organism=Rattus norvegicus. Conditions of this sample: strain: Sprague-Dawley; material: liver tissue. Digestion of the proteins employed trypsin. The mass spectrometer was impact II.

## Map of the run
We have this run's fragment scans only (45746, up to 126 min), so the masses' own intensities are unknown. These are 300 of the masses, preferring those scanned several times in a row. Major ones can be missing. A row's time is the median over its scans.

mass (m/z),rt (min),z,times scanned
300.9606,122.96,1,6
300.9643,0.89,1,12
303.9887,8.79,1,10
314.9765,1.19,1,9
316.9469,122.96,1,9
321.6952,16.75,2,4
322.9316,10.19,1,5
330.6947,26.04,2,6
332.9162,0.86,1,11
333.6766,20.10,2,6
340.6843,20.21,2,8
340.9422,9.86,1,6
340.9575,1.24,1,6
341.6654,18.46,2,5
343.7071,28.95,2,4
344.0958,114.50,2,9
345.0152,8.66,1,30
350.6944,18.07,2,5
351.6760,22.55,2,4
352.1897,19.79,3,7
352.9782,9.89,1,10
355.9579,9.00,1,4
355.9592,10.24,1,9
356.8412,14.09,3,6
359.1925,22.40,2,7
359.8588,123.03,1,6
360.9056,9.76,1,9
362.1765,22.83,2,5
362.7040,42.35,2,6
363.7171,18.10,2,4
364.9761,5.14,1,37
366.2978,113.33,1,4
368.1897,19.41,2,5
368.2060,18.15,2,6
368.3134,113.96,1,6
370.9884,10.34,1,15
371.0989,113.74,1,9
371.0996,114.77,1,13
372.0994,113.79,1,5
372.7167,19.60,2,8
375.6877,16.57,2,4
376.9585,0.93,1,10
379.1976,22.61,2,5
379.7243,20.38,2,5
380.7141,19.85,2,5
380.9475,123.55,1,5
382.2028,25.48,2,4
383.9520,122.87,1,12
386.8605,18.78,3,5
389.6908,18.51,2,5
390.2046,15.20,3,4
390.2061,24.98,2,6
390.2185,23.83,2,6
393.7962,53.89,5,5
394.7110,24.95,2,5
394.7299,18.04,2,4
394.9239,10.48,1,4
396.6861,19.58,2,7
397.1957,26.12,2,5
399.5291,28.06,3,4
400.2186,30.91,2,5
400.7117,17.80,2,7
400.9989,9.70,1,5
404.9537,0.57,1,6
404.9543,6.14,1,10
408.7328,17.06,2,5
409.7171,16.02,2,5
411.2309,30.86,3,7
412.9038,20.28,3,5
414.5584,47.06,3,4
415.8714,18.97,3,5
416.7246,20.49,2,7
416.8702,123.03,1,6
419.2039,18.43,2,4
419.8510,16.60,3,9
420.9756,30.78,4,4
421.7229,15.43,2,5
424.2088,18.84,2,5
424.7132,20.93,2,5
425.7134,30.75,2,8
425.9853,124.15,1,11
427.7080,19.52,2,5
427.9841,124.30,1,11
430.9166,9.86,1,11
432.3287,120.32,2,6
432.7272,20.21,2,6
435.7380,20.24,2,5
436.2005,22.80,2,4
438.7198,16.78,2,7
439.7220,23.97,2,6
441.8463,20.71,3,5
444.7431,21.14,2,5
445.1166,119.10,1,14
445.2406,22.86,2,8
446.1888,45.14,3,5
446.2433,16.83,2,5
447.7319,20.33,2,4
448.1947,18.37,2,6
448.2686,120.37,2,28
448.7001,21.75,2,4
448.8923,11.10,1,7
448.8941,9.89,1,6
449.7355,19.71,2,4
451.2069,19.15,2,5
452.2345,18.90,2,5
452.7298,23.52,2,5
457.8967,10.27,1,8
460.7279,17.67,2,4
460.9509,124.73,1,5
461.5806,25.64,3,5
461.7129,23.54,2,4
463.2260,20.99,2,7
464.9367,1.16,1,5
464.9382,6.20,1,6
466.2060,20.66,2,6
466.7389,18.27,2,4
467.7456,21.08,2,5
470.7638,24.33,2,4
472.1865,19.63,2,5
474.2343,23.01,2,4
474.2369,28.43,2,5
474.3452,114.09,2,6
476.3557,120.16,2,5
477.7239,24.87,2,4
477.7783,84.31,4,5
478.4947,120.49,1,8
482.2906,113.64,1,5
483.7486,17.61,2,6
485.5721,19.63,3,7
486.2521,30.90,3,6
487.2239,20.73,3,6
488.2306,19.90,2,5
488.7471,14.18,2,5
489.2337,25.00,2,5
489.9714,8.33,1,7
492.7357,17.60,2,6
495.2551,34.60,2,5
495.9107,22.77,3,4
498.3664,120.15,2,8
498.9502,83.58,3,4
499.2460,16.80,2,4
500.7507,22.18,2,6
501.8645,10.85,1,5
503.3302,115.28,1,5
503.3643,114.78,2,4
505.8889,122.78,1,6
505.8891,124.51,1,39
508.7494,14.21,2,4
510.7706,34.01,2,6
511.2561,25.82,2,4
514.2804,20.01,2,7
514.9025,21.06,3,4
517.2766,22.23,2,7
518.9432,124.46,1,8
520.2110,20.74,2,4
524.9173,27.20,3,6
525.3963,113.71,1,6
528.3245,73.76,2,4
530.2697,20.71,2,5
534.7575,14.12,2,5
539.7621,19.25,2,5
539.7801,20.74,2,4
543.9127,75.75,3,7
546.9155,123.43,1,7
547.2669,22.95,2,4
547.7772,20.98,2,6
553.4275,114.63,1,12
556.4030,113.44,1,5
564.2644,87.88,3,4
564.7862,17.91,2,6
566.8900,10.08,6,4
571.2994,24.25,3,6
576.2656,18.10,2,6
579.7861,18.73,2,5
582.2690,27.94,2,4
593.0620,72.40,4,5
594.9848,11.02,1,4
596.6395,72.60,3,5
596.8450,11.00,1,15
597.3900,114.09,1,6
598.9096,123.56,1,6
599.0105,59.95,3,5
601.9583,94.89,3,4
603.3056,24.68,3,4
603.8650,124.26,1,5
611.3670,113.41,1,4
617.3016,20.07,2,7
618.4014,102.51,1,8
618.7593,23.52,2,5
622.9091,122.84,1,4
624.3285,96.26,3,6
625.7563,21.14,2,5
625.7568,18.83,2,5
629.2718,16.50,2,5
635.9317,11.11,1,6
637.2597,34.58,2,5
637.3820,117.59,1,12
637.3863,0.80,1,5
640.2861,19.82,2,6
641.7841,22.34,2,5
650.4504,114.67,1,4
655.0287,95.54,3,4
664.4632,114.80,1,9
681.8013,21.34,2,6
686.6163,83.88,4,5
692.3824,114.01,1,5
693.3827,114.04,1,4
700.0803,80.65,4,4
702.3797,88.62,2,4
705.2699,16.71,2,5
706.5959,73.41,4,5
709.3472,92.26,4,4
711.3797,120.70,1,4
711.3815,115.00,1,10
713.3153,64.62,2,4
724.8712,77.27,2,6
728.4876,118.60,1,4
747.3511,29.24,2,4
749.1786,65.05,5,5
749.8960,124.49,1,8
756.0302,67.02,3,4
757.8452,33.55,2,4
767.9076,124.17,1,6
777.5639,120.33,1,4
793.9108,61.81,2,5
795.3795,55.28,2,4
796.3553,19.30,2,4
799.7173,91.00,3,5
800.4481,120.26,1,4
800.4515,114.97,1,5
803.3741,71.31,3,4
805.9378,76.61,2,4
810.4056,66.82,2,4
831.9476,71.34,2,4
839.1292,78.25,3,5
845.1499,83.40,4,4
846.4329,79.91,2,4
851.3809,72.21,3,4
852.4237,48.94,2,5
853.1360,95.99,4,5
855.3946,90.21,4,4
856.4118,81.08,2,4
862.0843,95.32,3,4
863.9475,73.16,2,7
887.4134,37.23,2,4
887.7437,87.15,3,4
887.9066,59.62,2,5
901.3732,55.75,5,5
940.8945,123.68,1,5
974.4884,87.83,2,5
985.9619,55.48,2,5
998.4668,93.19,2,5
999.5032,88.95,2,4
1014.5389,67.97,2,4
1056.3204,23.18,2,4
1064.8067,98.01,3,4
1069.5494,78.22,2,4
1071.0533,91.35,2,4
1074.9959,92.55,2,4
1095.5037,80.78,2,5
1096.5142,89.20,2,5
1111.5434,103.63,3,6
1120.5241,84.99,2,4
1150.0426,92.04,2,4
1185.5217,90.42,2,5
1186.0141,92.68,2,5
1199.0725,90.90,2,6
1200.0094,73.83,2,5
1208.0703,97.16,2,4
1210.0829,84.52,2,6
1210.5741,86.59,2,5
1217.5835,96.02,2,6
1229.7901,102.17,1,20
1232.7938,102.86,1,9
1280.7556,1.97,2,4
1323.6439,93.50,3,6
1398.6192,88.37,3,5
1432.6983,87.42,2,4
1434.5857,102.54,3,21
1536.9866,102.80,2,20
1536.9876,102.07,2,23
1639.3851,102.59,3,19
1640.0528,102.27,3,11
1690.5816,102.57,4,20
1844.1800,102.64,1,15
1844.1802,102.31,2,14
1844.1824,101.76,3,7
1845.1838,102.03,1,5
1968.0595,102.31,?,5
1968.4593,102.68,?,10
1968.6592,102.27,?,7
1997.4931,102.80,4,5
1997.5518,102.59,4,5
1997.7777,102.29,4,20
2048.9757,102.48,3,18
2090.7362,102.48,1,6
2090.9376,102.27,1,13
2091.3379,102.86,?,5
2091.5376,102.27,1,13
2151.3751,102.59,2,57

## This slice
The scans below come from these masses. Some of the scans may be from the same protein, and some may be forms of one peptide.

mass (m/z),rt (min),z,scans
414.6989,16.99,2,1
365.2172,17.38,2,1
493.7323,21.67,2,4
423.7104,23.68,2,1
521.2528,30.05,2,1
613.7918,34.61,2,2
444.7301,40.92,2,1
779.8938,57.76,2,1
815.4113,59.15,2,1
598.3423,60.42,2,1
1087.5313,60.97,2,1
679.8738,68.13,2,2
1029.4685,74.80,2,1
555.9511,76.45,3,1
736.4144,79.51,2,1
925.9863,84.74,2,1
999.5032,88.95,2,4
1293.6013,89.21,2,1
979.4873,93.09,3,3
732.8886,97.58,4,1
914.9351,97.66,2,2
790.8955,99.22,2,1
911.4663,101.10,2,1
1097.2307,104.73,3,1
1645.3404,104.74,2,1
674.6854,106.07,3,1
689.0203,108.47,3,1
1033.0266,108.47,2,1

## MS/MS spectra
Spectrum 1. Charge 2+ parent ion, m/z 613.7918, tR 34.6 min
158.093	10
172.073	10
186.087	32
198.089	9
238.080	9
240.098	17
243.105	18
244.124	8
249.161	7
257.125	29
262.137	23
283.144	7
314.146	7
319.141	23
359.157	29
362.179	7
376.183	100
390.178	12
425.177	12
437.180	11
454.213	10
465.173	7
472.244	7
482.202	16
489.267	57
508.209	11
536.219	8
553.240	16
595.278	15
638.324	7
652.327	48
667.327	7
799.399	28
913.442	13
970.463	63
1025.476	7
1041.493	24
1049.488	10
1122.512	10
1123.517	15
Assigned peaks: 262.137 y2+; 376.183 y3+; 489.267 y4+; 652.327 y5+; 799.399 y6+; 913.442 y7+; 970.463 y8+; 1041.493 y9+; 186.087 b2+; 257.125 b3+; 314.146 b4+; 359.157 y3-NH3+; 472.244 y4-NH3+; 240.098 b3-NH3+; 158.093 a2+; 172.073 internal GN; 319.141 internal GNF; 390.178 internal AGNF; 482.202 internal GNFY
Best match: NAAGNFYINDK
Conf.: 99%
Other candidates: none close

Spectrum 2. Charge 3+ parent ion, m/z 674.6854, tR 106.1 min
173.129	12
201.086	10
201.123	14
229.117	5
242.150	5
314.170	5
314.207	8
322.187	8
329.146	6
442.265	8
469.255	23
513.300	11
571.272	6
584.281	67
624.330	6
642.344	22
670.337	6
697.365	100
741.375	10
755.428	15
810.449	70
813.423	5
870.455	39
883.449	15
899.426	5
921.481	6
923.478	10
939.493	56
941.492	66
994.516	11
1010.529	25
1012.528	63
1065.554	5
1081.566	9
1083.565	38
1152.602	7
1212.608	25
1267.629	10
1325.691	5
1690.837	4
Assigned peaks: 322.187 y2+; 469.255 y3+; 584.281 y4+; 697.365 y5+; 810.449 y6+; 939.493 y7+; 1010.529 y8+; 1081.566 y9+; 1152.602 y10+; 1267.629 y11+; 201.123 b2+; 314.207 b3+; 442.265 b4+; 513.300 b5+; 642.344 b6+; 755.428 b7+; 870.455 b8+; 941.492 b9+; 1012.528 b10+; 1083.565 b11+; 1212.608 b12+; 1325.691 b13+; 921.481 y7-H2O+; 1690.837 y15-H2O+; 624.330 b6-H2O+; 923.478 b9-H2O+; 994.516 b10-H2O+; 1065.554 b11-H2O+; 173.129 a2+; 201.086 internal AE; 229.117 internal ID; 242.150 internal IQ; 314.170 internal AEI; 329.146 internal QAE
Best match: TVIQAEIDAAAELIDFFR
Conf.: 99%
Other candidates: none close

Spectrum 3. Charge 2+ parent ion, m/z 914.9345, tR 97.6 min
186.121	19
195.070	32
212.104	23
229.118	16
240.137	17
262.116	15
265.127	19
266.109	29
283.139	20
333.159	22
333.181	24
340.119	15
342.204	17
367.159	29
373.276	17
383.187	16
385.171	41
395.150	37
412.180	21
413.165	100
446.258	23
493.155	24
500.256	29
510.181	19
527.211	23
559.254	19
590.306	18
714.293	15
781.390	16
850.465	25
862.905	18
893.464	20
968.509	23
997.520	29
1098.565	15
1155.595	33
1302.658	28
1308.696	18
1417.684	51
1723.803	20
Assigned peaks: 333.181 y3+; 446.258 y4+; 850.465 y8+; 997.520 y9+; 1098.565 y10+; 1155.595 y11+; 1302.658 y12+; 1417.684 y13+; 212.104 b2+; 283.139 b3+; 412.180 b4+; 527.211 b5+; 265.127 b3-H2O+; 266.109 b3-NH3+; 395.150 b4-NH3+; 510.181 b5-NH3+; 229.118 internal ID; 413.165 internal PAED
Best match: NPAEDFGTFFSAVIDAK
Conf.: 99%
Other candidates: none close

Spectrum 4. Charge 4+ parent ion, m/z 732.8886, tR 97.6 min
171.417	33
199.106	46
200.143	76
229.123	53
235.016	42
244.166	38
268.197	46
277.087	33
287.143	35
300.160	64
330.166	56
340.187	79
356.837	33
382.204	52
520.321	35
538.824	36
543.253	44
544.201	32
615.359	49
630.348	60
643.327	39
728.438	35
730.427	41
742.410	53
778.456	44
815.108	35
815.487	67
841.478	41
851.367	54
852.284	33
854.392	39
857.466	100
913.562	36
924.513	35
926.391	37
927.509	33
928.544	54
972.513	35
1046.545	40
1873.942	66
Assigned peaks: 244.166 y2+; 615.359 y6+; 728.438 y7+; 815.487 y8+; 928.544 y9+; 1873.942 y17+; 742.410 b7+; 841.478 b8+; 924.513 b9-H2O+; 330.166 internal TLD; 340.187 internal PEL
Best match: VVFGPELVTLDPEEQFTVLSLSAGRPK
Conf.: 90%
Other candidates: none close

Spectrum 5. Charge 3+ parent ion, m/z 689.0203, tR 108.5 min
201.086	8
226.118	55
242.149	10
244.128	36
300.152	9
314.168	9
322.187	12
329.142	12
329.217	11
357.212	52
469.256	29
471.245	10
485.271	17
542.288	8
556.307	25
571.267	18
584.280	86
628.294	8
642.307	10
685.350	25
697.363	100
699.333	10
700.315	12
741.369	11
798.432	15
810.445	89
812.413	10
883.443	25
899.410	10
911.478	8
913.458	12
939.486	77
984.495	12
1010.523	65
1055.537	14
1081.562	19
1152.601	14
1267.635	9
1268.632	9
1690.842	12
Compared with scan 2, this peptide measures about 43.00 Da heavier. Recurring here: scan 2's y4+, y5+, y6+, y7+, y8+, y9+, y10+ and y11+. Moved by the same mass: that scan's b2+ to 244.128, b3+ to 357.212, b4+ to 485.271, b5+ to 556.307, b6+ to 685.350.
Assigned peaks: 322.187 y2+; 469.256 y3+; 584.280 y4+; 697.363 y5+; 810.445 y6+; 939.486 y7+; 1010.523 y8+; 1081.562 y9+; 1152.601 y10+; 1267.635 y11+; 911.478 y16++; 244.128 b2+; 357.212 b3+; 485.271 b4+; 556.307 b5+; 685.350 b6+; 798.432 b7+; 913.458 b8+; 984.495 b9+; 1055.537 b10+; 1690.842 y15-H2O+; 226.118 b2-H2O+; 329.217 a3+; 201.086 internal AE; 242.149 internal IQ; 300.152 internal IDA; 314.168 internal AEI; 329.142 internal QAE; 471.245 internal ELID; 1268.632 y11+ isotope
Best match: (carb)-TVIQAEIDAAAELIDFFR
Conf.: 90%
Other candidates: none close

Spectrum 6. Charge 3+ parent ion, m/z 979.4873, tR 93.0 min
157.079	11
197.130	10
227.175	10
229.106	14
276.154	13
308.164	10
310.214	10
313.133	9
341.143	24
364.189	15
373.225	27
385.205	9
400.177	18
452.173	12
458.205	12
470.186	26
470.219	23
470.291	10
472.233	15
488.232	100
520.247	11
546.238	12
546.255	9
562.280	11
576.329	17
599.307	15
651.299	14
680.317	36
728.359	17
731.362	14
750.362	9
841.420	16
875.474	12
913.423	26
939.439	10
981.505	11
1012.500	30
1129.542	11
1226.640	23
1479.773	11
Assigned peaks: 276.154 y2+; 488.232 y4+; 651.299 y5+; 750.362 y6+; 913.423 y7+; 1012.500 y8+; 1226.640 y10+; 1479.773 y13+; 341.143 b3+; 470.186 b4+; 680.317 b6+; 470.219 y4-H2O+; 452.173 b4-H2O+; 373.225 internal IMK; 728.359 internal PIMKEE
Best match: DPQEPIMKEEIFGPVLTVYVYPDEK
Conf.: 90%
Other candidates: none close

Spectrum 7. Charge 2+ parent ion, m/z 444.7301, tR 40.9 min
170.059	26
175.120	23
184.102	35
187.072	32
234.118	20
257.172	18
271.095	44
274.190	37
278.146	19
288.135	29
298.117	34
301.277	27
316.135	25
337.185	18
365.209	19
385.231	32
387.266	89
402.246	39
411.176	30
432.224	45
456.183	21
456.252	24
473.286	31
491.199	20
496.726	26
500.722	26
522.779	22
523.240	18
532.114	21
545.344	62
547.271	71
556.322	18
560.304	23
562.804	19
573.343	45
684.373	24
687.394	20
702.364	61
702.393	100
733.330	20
Assigned peaks: 175.120 y1+; 274.190 y2+; 387.266 y3+; 573.343 y4+; 702.393 y5+; 187.072 b2+; 556.322 y4-NH3+; 684.373 y5-H2O+
Best match: GEEWLVR
Conf.: 95%
Other candidates: none close

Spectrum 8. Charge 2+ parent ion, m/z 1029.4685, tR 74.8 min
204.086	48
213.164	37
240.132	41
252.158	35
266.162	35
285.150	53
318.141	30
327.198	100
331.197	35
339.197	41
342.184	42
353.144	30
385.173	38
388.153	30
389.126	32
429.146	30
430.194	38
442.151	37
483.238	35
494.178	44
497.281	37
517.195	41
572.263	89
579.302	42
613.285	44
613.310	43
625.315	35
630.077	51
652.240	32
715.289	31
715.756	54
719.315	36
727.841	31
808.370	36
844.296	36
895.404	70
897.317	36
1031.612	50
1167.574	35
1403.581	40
Assigned peaks: 430.194 b5+
Best match: SDGGLLLSYDGSSYTTYMK
Conf.: 35%
Other candidates: something else, 65%

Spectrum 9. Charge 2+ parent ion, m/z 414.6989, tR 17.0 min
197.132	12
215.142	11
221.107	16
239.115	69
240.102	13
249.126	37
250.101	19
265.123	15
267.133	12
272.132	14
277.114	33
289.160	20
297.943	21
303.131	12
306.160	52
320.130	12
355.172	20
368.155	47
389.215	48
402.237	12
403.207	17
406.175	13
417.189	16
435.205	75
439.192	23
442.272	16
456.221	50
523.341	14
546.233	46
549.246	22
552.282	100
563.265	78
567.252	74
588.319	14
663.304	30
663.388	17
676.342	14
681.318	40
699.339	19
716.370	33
Assigned peaks: 389.215 y4+; 552.282 y5+; 681.318 y6+; 277.114 b2+; 663.304 y6-H2O+; 249.126 a2+; 406.175 internal YGGQ
Best match: FEYGGQK
Conf.: 95%
Other candidates: none close

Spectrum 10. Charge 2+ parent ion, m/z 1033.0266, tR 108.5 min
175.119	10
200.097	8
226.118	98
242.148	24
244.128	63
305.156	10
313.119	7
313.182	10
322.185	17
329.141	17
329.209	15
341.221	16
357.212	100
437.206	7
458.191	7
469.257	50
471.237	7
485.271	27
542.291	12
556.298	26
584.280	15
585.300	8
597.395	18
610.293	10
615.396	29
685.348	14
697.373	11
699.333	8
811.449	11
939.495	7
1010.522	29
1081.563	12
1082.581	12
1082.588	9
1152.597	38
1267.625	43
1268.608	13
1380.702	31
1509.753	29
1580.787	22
The same neutral mass as scan 5, at another charge and at about the same time. Shared peaks include scan 5's y2+, y3+, y4+, y7+, y8+, y9+, y10+ and y11+.
Assigned peaks: 175.119 y1+; 322.185 y2+; 469.257 y3+; 584.280 y4+; 939.495 y7+; 1010.522 y8+; 1081.563 y9+; 1152.597 y10+; 1267.625 y11+; 1380.702 y12+; 1509.753 y13+; 1580.787 y14+; 244.128 b2+; 357.212 b3+; 485.271 b4+; 685.348 b6+; 305.156 y2-NH3+; 226.118 b2-H2O+; 242.148 internal IQ; 329.141 internal QAE
Best match: (carb)-TVIQAEIDAAAELIDFFR
Conf.: 90%
Other candidates: none close

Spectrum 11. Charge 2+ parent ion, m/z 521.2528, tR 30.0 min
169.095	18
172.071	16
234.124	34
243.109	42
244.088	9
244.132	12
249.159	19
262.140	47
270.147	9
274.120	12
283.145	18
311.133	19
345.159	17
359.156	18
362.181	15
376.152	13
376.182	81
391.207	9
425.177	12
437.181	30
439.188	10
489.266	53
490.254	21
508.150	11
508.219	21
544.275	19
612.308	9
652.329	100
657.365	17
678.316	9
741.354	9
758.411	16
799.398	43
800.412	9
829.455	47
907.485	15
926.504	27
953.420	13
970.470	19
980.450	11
Relative to scan 1, the neutral mass is about 185.08 Da lighter. Recurring here: scan 1's y2+, y3+, y4+, y5+, y6+ and y8+.
Assigned peaks: 262.140 y2+; 376.182 y3+; 489.266 y4+; 652.329 y5+; 799.398 y6+; 970.470 y8+; 243.109 b3+; 359.156 y3-NH3+; 172.071 internal GN
Best match: AGNFYINDK
Conf.: 99%
Other candidates: none close

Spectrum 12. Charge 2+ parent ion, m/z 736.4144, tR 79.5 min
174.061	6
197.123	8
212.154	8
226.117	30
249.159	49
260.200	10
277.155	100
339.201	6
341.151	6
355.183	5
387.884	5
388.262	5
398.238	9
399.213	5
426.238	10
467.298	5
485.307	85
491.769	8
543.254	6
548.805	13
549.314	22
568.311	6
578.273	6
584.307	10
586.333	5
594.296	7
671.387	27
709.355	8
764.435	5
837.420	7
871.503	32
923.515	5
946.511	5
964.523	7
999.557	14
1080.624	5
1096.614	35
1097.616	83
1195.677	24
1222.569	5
Assigned peaks: 260.200 y2+; 388.262 y3+; 485.307 y4+; 671.387 y5+; 871.503 y7+; 999.557 y8+; 1096.614 y9+; 548.805 y9++; 1195.677 y10+; 277.155 b2+; 467.298 y4-H2O+; 491.769 y8-NH3++; 584.307 b5-NH3+; 249.159 a2+; 226.117 internal PQ; 339.201 internal PQI; 426.238 internal PQSL
Best match: LYVPQSLWPQIK
Conf.: 99%
Other candidates: none close

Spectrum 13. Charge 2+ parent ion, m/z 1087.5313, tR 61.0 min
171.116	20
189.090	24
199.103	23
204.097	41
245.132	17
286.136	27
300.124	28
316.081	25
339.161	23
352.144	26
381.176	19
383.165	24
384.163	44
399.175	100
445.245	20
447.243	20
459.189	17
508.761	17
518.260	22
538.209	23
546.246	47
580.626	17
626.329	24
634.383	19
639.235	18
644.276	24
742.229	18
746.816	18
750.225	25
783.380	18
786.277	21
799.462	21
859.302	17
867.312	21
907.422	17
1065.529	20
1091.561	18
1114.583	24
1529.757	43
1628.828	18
Assigned peaks: 1529.757 y15+; 1628.828 y16+; 399.175 b3+; 546.246 b4+; 383.165 internal HSSA
Best match: NFHFVHSSADVDSVVSGTLR
Conf.: 60%
Other candidates: something else, 40%

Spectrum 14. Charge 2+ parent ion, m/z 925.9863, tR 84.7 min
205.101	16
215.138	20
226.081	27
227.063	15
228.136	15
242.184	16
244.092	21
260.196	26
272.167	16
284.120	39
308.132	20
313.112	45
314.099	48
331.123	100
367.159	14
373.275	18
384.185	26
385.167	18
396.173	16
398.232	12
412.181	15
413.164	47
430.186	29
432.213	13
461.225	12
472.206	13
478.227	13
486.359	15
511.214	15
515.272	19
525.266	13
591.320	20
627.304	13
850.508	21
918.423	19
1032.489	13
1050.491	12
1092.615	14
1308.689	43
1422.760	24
Assigned peaks: 260.196 y2+; 373.275 y3+; 486.359 y4+; 850.508 y7+; 1092.615 y9+; 1308.689 y11+; 244.092 b2+; 331.123 b3+; 430.186 b4+; 242.184 y2-H2O+; 226.081 b2-H2O+; 227.063 b2-NH3+; 313.112 b3-H2O+; 314.099 b3-NH3+; 412.181 b4-H2O+; 413.164 b4-NH3+; 525.266 b5-H2O+; 627.304 b6-NH3+; 215.138 internal IT; 478.227 internal INYS
Best match: QDSVITDEINYSLILK
Conf.: 99%
Other candidates: none close

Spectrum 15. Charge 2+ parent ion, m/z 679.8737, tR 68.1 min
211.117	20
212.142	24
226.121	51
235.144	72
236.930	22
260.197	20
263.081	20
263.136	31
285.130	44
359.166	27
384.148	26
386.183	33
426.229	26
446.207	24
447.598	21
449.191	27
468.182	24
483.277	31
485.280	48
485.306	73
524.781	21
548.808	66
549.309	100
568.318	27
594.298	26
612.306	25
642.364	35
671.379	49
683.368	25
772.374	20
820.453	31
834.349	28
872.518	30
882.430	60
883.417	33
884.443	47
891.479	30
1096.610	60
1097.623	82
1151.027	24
Relative to scan 12, this peptide measures about 113.08 Da lighter. Recurring here: that scan's y2+, y4+, y5+, y9+ and y9++.
Assigned peaks: 260.197 y2+; 485.306 y4+; 671.379 y5+; 1096.610 y9+; 548.808 y9++; 263.136 b2+; 235.144 a2+; 612.306 internal PQSLW
Best match: YVPQSLWPQIK
Conf.: 75%
Other candidates: something else, 25%

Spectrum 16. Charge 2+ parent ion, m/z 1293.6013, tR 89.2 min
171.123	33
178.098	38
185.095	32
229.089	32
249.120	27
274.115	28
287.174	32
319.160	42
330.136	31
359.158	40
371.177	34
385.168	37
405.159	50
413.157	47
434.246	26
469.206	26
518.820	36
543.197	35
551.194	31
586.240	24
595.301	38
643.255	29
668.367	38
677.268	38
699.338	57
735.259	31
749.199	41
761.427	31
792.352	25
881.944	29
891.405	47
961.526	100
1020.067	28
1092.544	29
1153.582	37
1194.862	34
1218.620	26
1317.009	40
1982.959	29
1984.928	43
Assigned peaks: none made
Best match: no reliable match

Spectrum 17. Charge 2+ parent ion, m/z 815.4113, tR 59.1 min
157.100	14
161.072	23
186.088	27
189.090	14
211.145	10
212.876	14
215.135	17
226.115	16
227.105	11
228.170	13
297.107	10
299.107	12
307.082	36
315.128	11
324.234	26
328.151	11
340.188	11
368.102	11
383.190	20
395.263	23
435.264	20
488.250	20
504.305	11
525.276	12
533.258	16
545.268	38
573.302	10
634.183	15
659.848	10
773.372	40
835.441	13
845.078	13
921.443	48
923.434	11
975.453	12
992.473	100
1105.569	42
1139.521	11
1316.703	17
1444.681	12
Assigned peaks: 488.250 y4+; 545.268 y5+; 921.443 y8+; 992.473 y9+; 1105.569 y10+; 186.088 b2+; 315.128 b3+; 525.276 b5+; 975.453 y9-NH3+; 340.188 internal EPI; 395.263 internal PILA
Best match: ANEPILAFTQGSPER
Conf.: 99%
Other candidates: none close

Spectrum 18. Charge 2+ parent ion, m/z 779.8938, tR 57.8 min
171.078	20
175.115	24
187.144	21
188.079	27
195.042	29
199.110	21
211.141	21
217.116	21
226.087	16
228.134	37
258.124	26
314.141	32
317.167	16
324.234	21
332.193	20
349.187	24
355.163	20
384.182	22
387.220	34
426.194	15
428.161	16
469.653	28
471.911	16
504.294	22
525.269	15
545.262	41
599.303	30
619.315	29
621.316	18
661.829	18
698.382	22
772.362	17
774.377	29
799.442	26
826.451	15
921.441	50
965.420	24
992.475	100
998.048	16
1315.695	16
Compared with scan 17, this peptide measures about 71.03 Da lighter. Recurring here: that scan's y5+, y8+ and y9+.
Assigned peaks: 175.115 y1+; 545.262 y5+; 774.377 y7+; 921.441 y8+; 992.475 y9+; 1315.695 y12+; 384.182 y3-NH3+; 226.087 b2-H2O+; 621.316 b6-NH3+; 332.193 internal LAF
Best match: NEPILAFTQGSPER
Conf.: 90%
Other candidates: none close

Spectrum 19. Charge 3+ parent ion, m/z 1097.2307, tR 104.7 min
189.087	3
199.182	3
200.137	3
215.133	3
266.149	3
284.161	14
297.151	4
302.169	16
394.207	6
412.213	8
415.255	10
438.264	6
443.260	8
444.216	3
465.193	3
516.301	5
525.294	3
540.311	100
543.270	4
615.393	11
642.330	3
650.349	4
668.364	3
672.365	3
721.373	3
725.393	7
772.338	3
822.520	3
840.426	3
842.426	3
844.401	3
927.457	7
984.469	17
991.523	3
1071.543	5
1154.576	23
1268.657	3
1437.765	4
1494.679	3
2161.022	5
Assigned peaks: 443.260 y4+; 540.311 y5+; 668.364 y6+; 725.393 y7+; 840.426 y8+; 927.457 y9+; 984.469 y10+; 1154.576 y12+; 1437.765 y15+; 189.087 b2+; 302.169 b3+; 415.255 b4+; 516.301 b5+; 284.161 b3-H2O+; 844.401 b9-H2O+; 266.149 internal PPA; 394.207 internal QPPA; 672.365 internal PINLFS
Best match: STLITDGSSPINLFSTAFGLLGLGSDGQPPAQK
Conf.: 90%
Other candidates: none close

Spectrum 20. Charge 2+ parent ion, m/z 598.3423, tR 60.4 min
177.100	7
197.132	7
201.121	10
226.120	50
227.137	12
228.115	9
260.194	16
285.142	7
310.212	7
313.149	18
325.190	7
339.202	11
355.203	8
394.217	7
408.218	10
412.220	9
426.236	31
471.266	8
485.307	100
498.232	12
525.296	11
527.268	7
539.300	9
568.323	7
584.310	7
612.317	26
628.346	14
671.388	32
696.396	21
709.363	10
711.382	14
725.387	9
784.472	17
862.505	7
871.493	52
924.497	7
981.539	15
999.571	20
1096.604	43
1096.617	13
Compared with scan 12, the neutral mass is about 276.14 Da lighter. Shared peaks include scan 12's y2+, y4+, y5+, y7+, y8+ and y9+.
Assigned peaks: 260.194 y2+; 485.307 y4+; 671.388 y5+; 784.472 y6+; 871.493 y7+; 999.571 y8+; 1096.617 y9+; 197.132 b2+; 325.190 b3+; 412.220 b4+; 525.296 b5+; 711.382 b6+; 981.539 y8-H2O+; 226.120 internal PQ; 313.149 internal PQS; 339.202 internal PQI; 426.236 internal PQSL; 612.317 internal PQSLW; 709.363 internal PQSLWP
Best match: VPQSLWPQIK
Conf.: 99%
Other candidates: none close

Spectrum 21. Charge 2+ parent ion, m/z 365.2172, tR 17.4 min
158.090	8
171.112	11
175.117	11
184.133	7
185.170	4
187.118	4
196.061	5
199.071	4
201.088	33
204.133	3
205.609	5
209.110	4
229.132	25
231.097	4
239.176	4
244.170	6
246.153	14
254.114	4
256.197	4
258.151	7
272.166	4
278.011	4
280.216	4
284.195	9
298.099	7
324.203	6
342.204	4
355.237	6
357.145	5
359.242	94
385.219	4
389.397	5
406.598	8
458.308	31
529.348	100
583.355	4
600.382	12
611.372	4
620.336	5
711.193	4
Assigned peaks: 175.117 y1+; 246.153 y2+; 359.242 y3+; 458.308 y4+; 529.348 y5+; 600.382 y6+; 201.088 b2+; 158.090 y1-NH3+; 229.132 y2-NH3+; 583.355 y6-NH3+; 254.114 b3-H2O+; 171.112 internal AV; 284.195 internal AVL; 355.237 internal AAVL
Best match: EAAVLAR
Conf.: 99%
Other candidates: none close

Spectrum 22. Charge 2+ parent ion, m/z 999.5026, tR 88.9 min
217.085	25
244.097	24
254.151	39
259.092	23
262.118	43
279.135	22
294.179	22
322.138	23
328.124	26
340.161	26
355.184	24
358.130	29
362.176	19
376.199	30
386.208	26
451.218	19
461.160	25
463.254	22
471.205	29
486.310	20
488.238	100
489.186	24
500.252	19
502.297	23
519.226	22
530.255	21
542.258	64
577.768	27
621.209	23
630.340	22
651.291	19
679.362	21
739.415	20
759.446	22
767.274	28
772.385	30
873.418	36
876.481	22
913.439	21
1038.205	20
Compared with scan 6, the neutral mass is about 938.45 Da lighter. The peaks in common include that scan's y4+, y5+ and y7+.
Assigned peaks: 488.238 y4+; 651.291 y5+; 913.439 y7+; 259.092 b2+; 772.385 b7+; 471.205 y4-NH3+; 254.151 internal GPV; 463.254 internal TVYV
Best match: EEIFGPVLTVYVYPDEK
Conf.: 90%
Other candidates: none close

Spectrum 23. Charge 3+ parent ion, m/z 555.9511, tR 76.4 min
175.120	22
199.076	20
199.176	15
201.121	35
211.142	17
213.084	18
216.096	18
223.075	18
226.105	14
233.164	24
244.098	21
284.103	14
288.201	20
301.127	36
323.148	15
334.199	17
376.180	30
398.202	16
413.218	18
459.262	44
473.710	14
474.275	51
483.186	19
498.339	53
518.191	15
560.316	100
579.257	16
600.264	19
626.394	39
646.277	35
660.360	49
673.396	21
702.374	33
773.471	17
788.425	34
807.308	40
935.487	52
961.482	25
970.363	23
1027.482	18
Assigned peaks: 175.120 y1+; 459.262 y4+; 560.316 y5+; 673.396 y6+; 788.425 y7+; 935.487 y8+; 600.264 b6-H2O+
Best match: DTQSSVLFDITGQVR
Conf.: 90%
Other candidates: none close

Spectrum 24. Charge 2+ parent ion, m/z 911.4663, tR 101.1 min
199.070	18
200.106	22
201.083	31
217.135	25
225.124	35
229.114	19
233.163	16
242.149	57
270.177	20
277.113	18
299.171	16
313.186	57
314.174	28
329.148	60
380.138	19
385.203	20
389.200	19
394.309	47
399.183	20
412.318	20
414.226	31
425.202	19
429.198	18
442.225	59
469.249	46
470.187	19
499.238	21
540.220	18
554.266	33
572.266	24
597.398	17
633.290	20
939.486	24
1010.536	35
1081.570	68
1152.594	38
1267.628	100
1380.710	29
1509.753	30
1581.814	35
Relative to scan 2, this peptide measures about 200.12 Da lighter. The peaks in common include scan 2's y3+, y7+, y8+, y9+, y10+ and y11+. Moved by the same mass: scan 2's b4+ to 242.149 (b2+ here), b5+ to 313.186 (b3+ here), b6+ to 442.225 (b4+ here).
Assigned peaks: 469.249 y3+; 939.486 y7+; 1010.536 y8+; 1081.570 y9+; 1152.594 y10+; 1267.628 y11+; 1380.710 y12+; 1509.753 y13+; 242.149 b2+; 313.186 b3+; 442.225 b4+; 225.124 b2-NH3+; 425.202 b4-NH3+; 429.198 internal AEID
Best match: IQAEIDAAAELIDFFR
Conf.: 99%
Other candidates: none close

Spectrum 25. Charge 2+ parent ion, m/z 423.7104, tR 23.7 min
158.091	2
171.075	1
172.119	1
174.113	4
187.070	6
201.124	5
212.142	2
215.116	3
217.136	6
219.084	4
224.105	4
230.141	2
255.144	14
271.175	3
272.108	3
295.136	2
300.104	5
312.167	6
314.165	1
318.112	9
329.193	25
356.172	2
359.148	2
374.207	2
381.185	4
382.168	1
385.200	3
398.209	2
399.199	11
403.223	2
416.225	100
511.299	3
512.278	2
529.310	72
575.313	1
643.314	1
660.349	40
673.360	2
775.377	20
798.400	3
Assigned peaks: 329.193 y3+; 416.225 y4+; 529.310 y5+; 660.349 y6+; 775.377 y7+; 187.070 b2+; 318.112 b3+; 158.091 y1-NH3+; 255.144 y2-NH3+; 312.167 y3-NH3+; 399.199 y4-NH3+; 511.299 y5-H2O+; 512.278 y5-NH3+; 300.104 b3-H2O+; 201.124 internal LS
Best match: ADMLSGPR
Conf.: 99%
Other candidates: none close

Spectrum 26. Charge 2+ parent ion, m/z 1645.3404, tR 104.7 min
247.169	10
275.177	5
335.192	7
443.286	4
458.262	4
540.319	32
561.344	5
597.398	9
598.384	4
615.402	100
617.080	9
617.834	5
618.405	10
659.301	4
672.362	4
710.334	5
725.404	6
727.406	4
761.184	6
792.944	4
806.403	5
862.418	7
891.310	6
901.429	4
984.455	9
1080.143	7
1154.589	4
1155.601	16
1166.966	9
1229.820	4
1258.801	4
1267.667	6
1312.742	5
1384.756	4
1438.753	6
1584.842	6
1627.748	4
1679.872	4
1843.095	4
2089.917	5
The same neutral mass as scan 19, in a different charge state and at about the same time. Recurring here: scan 19's y5+, y7+ and y12+.
Assigned peaks: 275.177 y2+; 540.319 y5+; 725.404 y7+; 1154.589 y12+; 1267.667 y13+; 1584.842 y16+; 862.418 b9+
Best match: STLITDGSSPINLFSTAFGLLGLGSDGQPPAQK
Conf.: 60%
Other candidates: something else, 40%

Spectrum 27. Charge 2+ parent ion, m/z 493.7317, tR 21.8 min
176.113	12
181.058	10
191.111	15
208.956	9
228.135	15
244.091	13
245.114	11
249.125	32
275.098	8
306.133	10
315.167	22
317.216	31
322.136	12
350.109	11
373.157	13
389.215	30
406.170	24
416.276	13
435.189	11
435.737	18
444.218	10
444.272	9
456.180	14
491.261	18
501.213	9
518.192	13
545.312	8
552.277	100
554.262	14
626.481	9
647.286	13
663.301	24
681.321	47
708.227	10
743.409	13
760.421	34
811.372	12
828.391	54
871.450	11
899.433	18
Relative to scan 9, the neutral mass is about 158.07 Da heavier. Shared peaks include scan 9's y4+, y5+ and y6+. Moved by the same mass: scan 9's b2+ to 435.189 (b4+ here).
Assigned peaks: 389.215 y4+; 552.277 y5+; 681.321 y6+; 828.391 y7+; 899.433 y8+; 435.189 b4+; 315.167 y3-NH3+; 406.170 internal YGGQ
Best match: SAFEYGGQK
Conf.: 99%
Other candidates: none close

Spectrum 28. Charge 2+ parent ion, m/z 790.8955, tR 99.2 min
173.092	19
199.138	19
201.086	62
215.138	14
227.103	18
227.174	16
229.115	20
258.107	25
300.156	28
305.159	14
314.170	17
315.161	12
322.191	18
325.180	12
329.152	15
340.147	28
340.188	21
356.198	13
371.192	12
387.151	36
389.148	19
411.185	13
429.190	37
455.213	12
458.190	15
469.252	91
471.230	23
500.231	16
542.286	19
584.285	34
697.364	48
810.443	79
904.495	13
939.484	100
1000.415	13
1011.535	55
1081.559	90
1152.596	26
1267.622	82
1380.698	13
Compared with scan 24, the neutral mass is about 241.14 Da lighter. Recurring here: that scan's y3+, y7+, y9+, y10+, y11+ and y12+. Moved by the same mass: that scan's b4+ to 201.086 (b2+ here).
Assigned peaks: 469.252 y3+; 584.285 y4+; 697.364 y5+; 810.443 y6+; 939.484 y7+; 1081.559 y9+; 1152.596 y10+; 1267.622 y11+; 1380.698 y12+; 201.086 b2+; 314.170 b3+; 429.190 b4+; 500.231 b5+; 305.159 y2-NH3+; 411.185 b4-H2O+; 173.092 a2+; 227.174 internal LI; 229.115 internal ID; 258.107 internal DAA; 371.192 internal IDAA
Best match: AEIDAAAELIDFFR
Conf.: 99%
Other candidates: none close

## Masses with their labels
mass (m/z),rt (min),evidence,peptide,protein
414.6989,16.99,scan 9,FEYGGQK,Aldh4a1
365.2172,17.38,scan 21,EAAVLAR,Aldh4a1
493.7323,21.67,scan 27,SAFEYGGQK,Aldh4a1
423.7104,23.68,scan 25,ADMLSGPR,Aldh4a1
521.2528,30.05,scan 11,AGNFYINDK,Aldh4a1
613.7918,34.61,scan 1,NAAGNFYINDK,Aldh4a1
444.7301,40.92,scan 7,GEEWLVR,Mvp
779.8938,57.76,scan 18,NEPILAFTQGSPER,Aldh4a1
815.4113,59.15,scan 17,ANEPILAFTQGSPER,Aldh4a1
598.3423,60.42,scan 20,VPQSLWPQIK,Aldh4a1
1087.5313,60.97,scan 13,NFHFVHSSADVDSVVSGTLR (uncertain),"Aldh4a1, if the peptide is right"
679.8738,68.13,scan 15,YVPQSLWPQIK (uncertain),"Aldh4a1, if the peptide is right"
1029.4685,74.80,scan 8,SDGGLLLSYDGSSYTTYMK (only a guess),"Acaca, if the peptide is right"
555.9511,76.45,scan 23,DTQSSVLFDITGQVR,Mvp
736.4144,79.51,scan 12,LYVPQSLWPQIK,Aldh4a1
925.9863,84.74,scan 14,QDSVITDEINYSLILK,Gclc
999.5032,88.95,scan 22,EEIFGPVLTVYVYPDEK,Aldh4a1
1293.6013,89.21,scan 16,unassigned,-
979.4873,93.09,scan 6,DPQEPIMKEEIFGPVLTVYVYPDEK,Aldh4a1
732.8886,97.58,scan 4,VVFGPELVTLDPEEQFTVLSLSAGRPK,Mvp
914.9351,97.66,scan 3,NPAEDFGTFFSAVIDAK,Aldh4a1
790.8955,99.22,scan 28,AEIDAAAELIDFFR,Aldh4a1
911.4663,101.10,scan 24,IQAEIDAAAELIDFFR,Aldh4a1
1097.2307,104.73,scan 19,STLITDGSSPINLFSTAFGLLGLGSDGQPPAQK,Mvp
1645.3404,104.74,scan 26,STLITDGSSPINLFSTAFGLLGLGSDGQPPAQK (uncertain),"Mvp, if the peptide is right"
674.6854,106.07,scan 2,TVIQAEIDAAAELIDFFR,Aldh4a1
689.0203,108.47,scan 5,(carb)-TVIQAEIDAAAELIDFFR,Aldh4a1
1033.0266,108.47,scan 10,(carb)-TVIQAEIDAAAELIDFFR,Aldh4a1

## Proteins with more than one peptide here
- Scans 1, 2, 3, 5, 6, 9, 10, 11, 12, 17, 18, 20, 21, 22, 24, 25, 27 and 28: 16 peptides of Delta-1-pyrroline-5-carboxylate dehydrogenase, mitochondrial (Aldh4a1, P0C2X9). These scans cover residues 32-46, 106-112, 131-138, 153-170, 338-346, 353-364, 378-394, 437-461 and 498-508 of its 563 residues. Scans 13 and 15 may belong here too.
- Scans 4, 7, 19 and 23: 4 peptides of Major vault protein (Mvp, Q62667). These scans cover residues 68-82, 193-199, 480-506 and 829-861 of its 861 residues. Scan 26 may belong here too.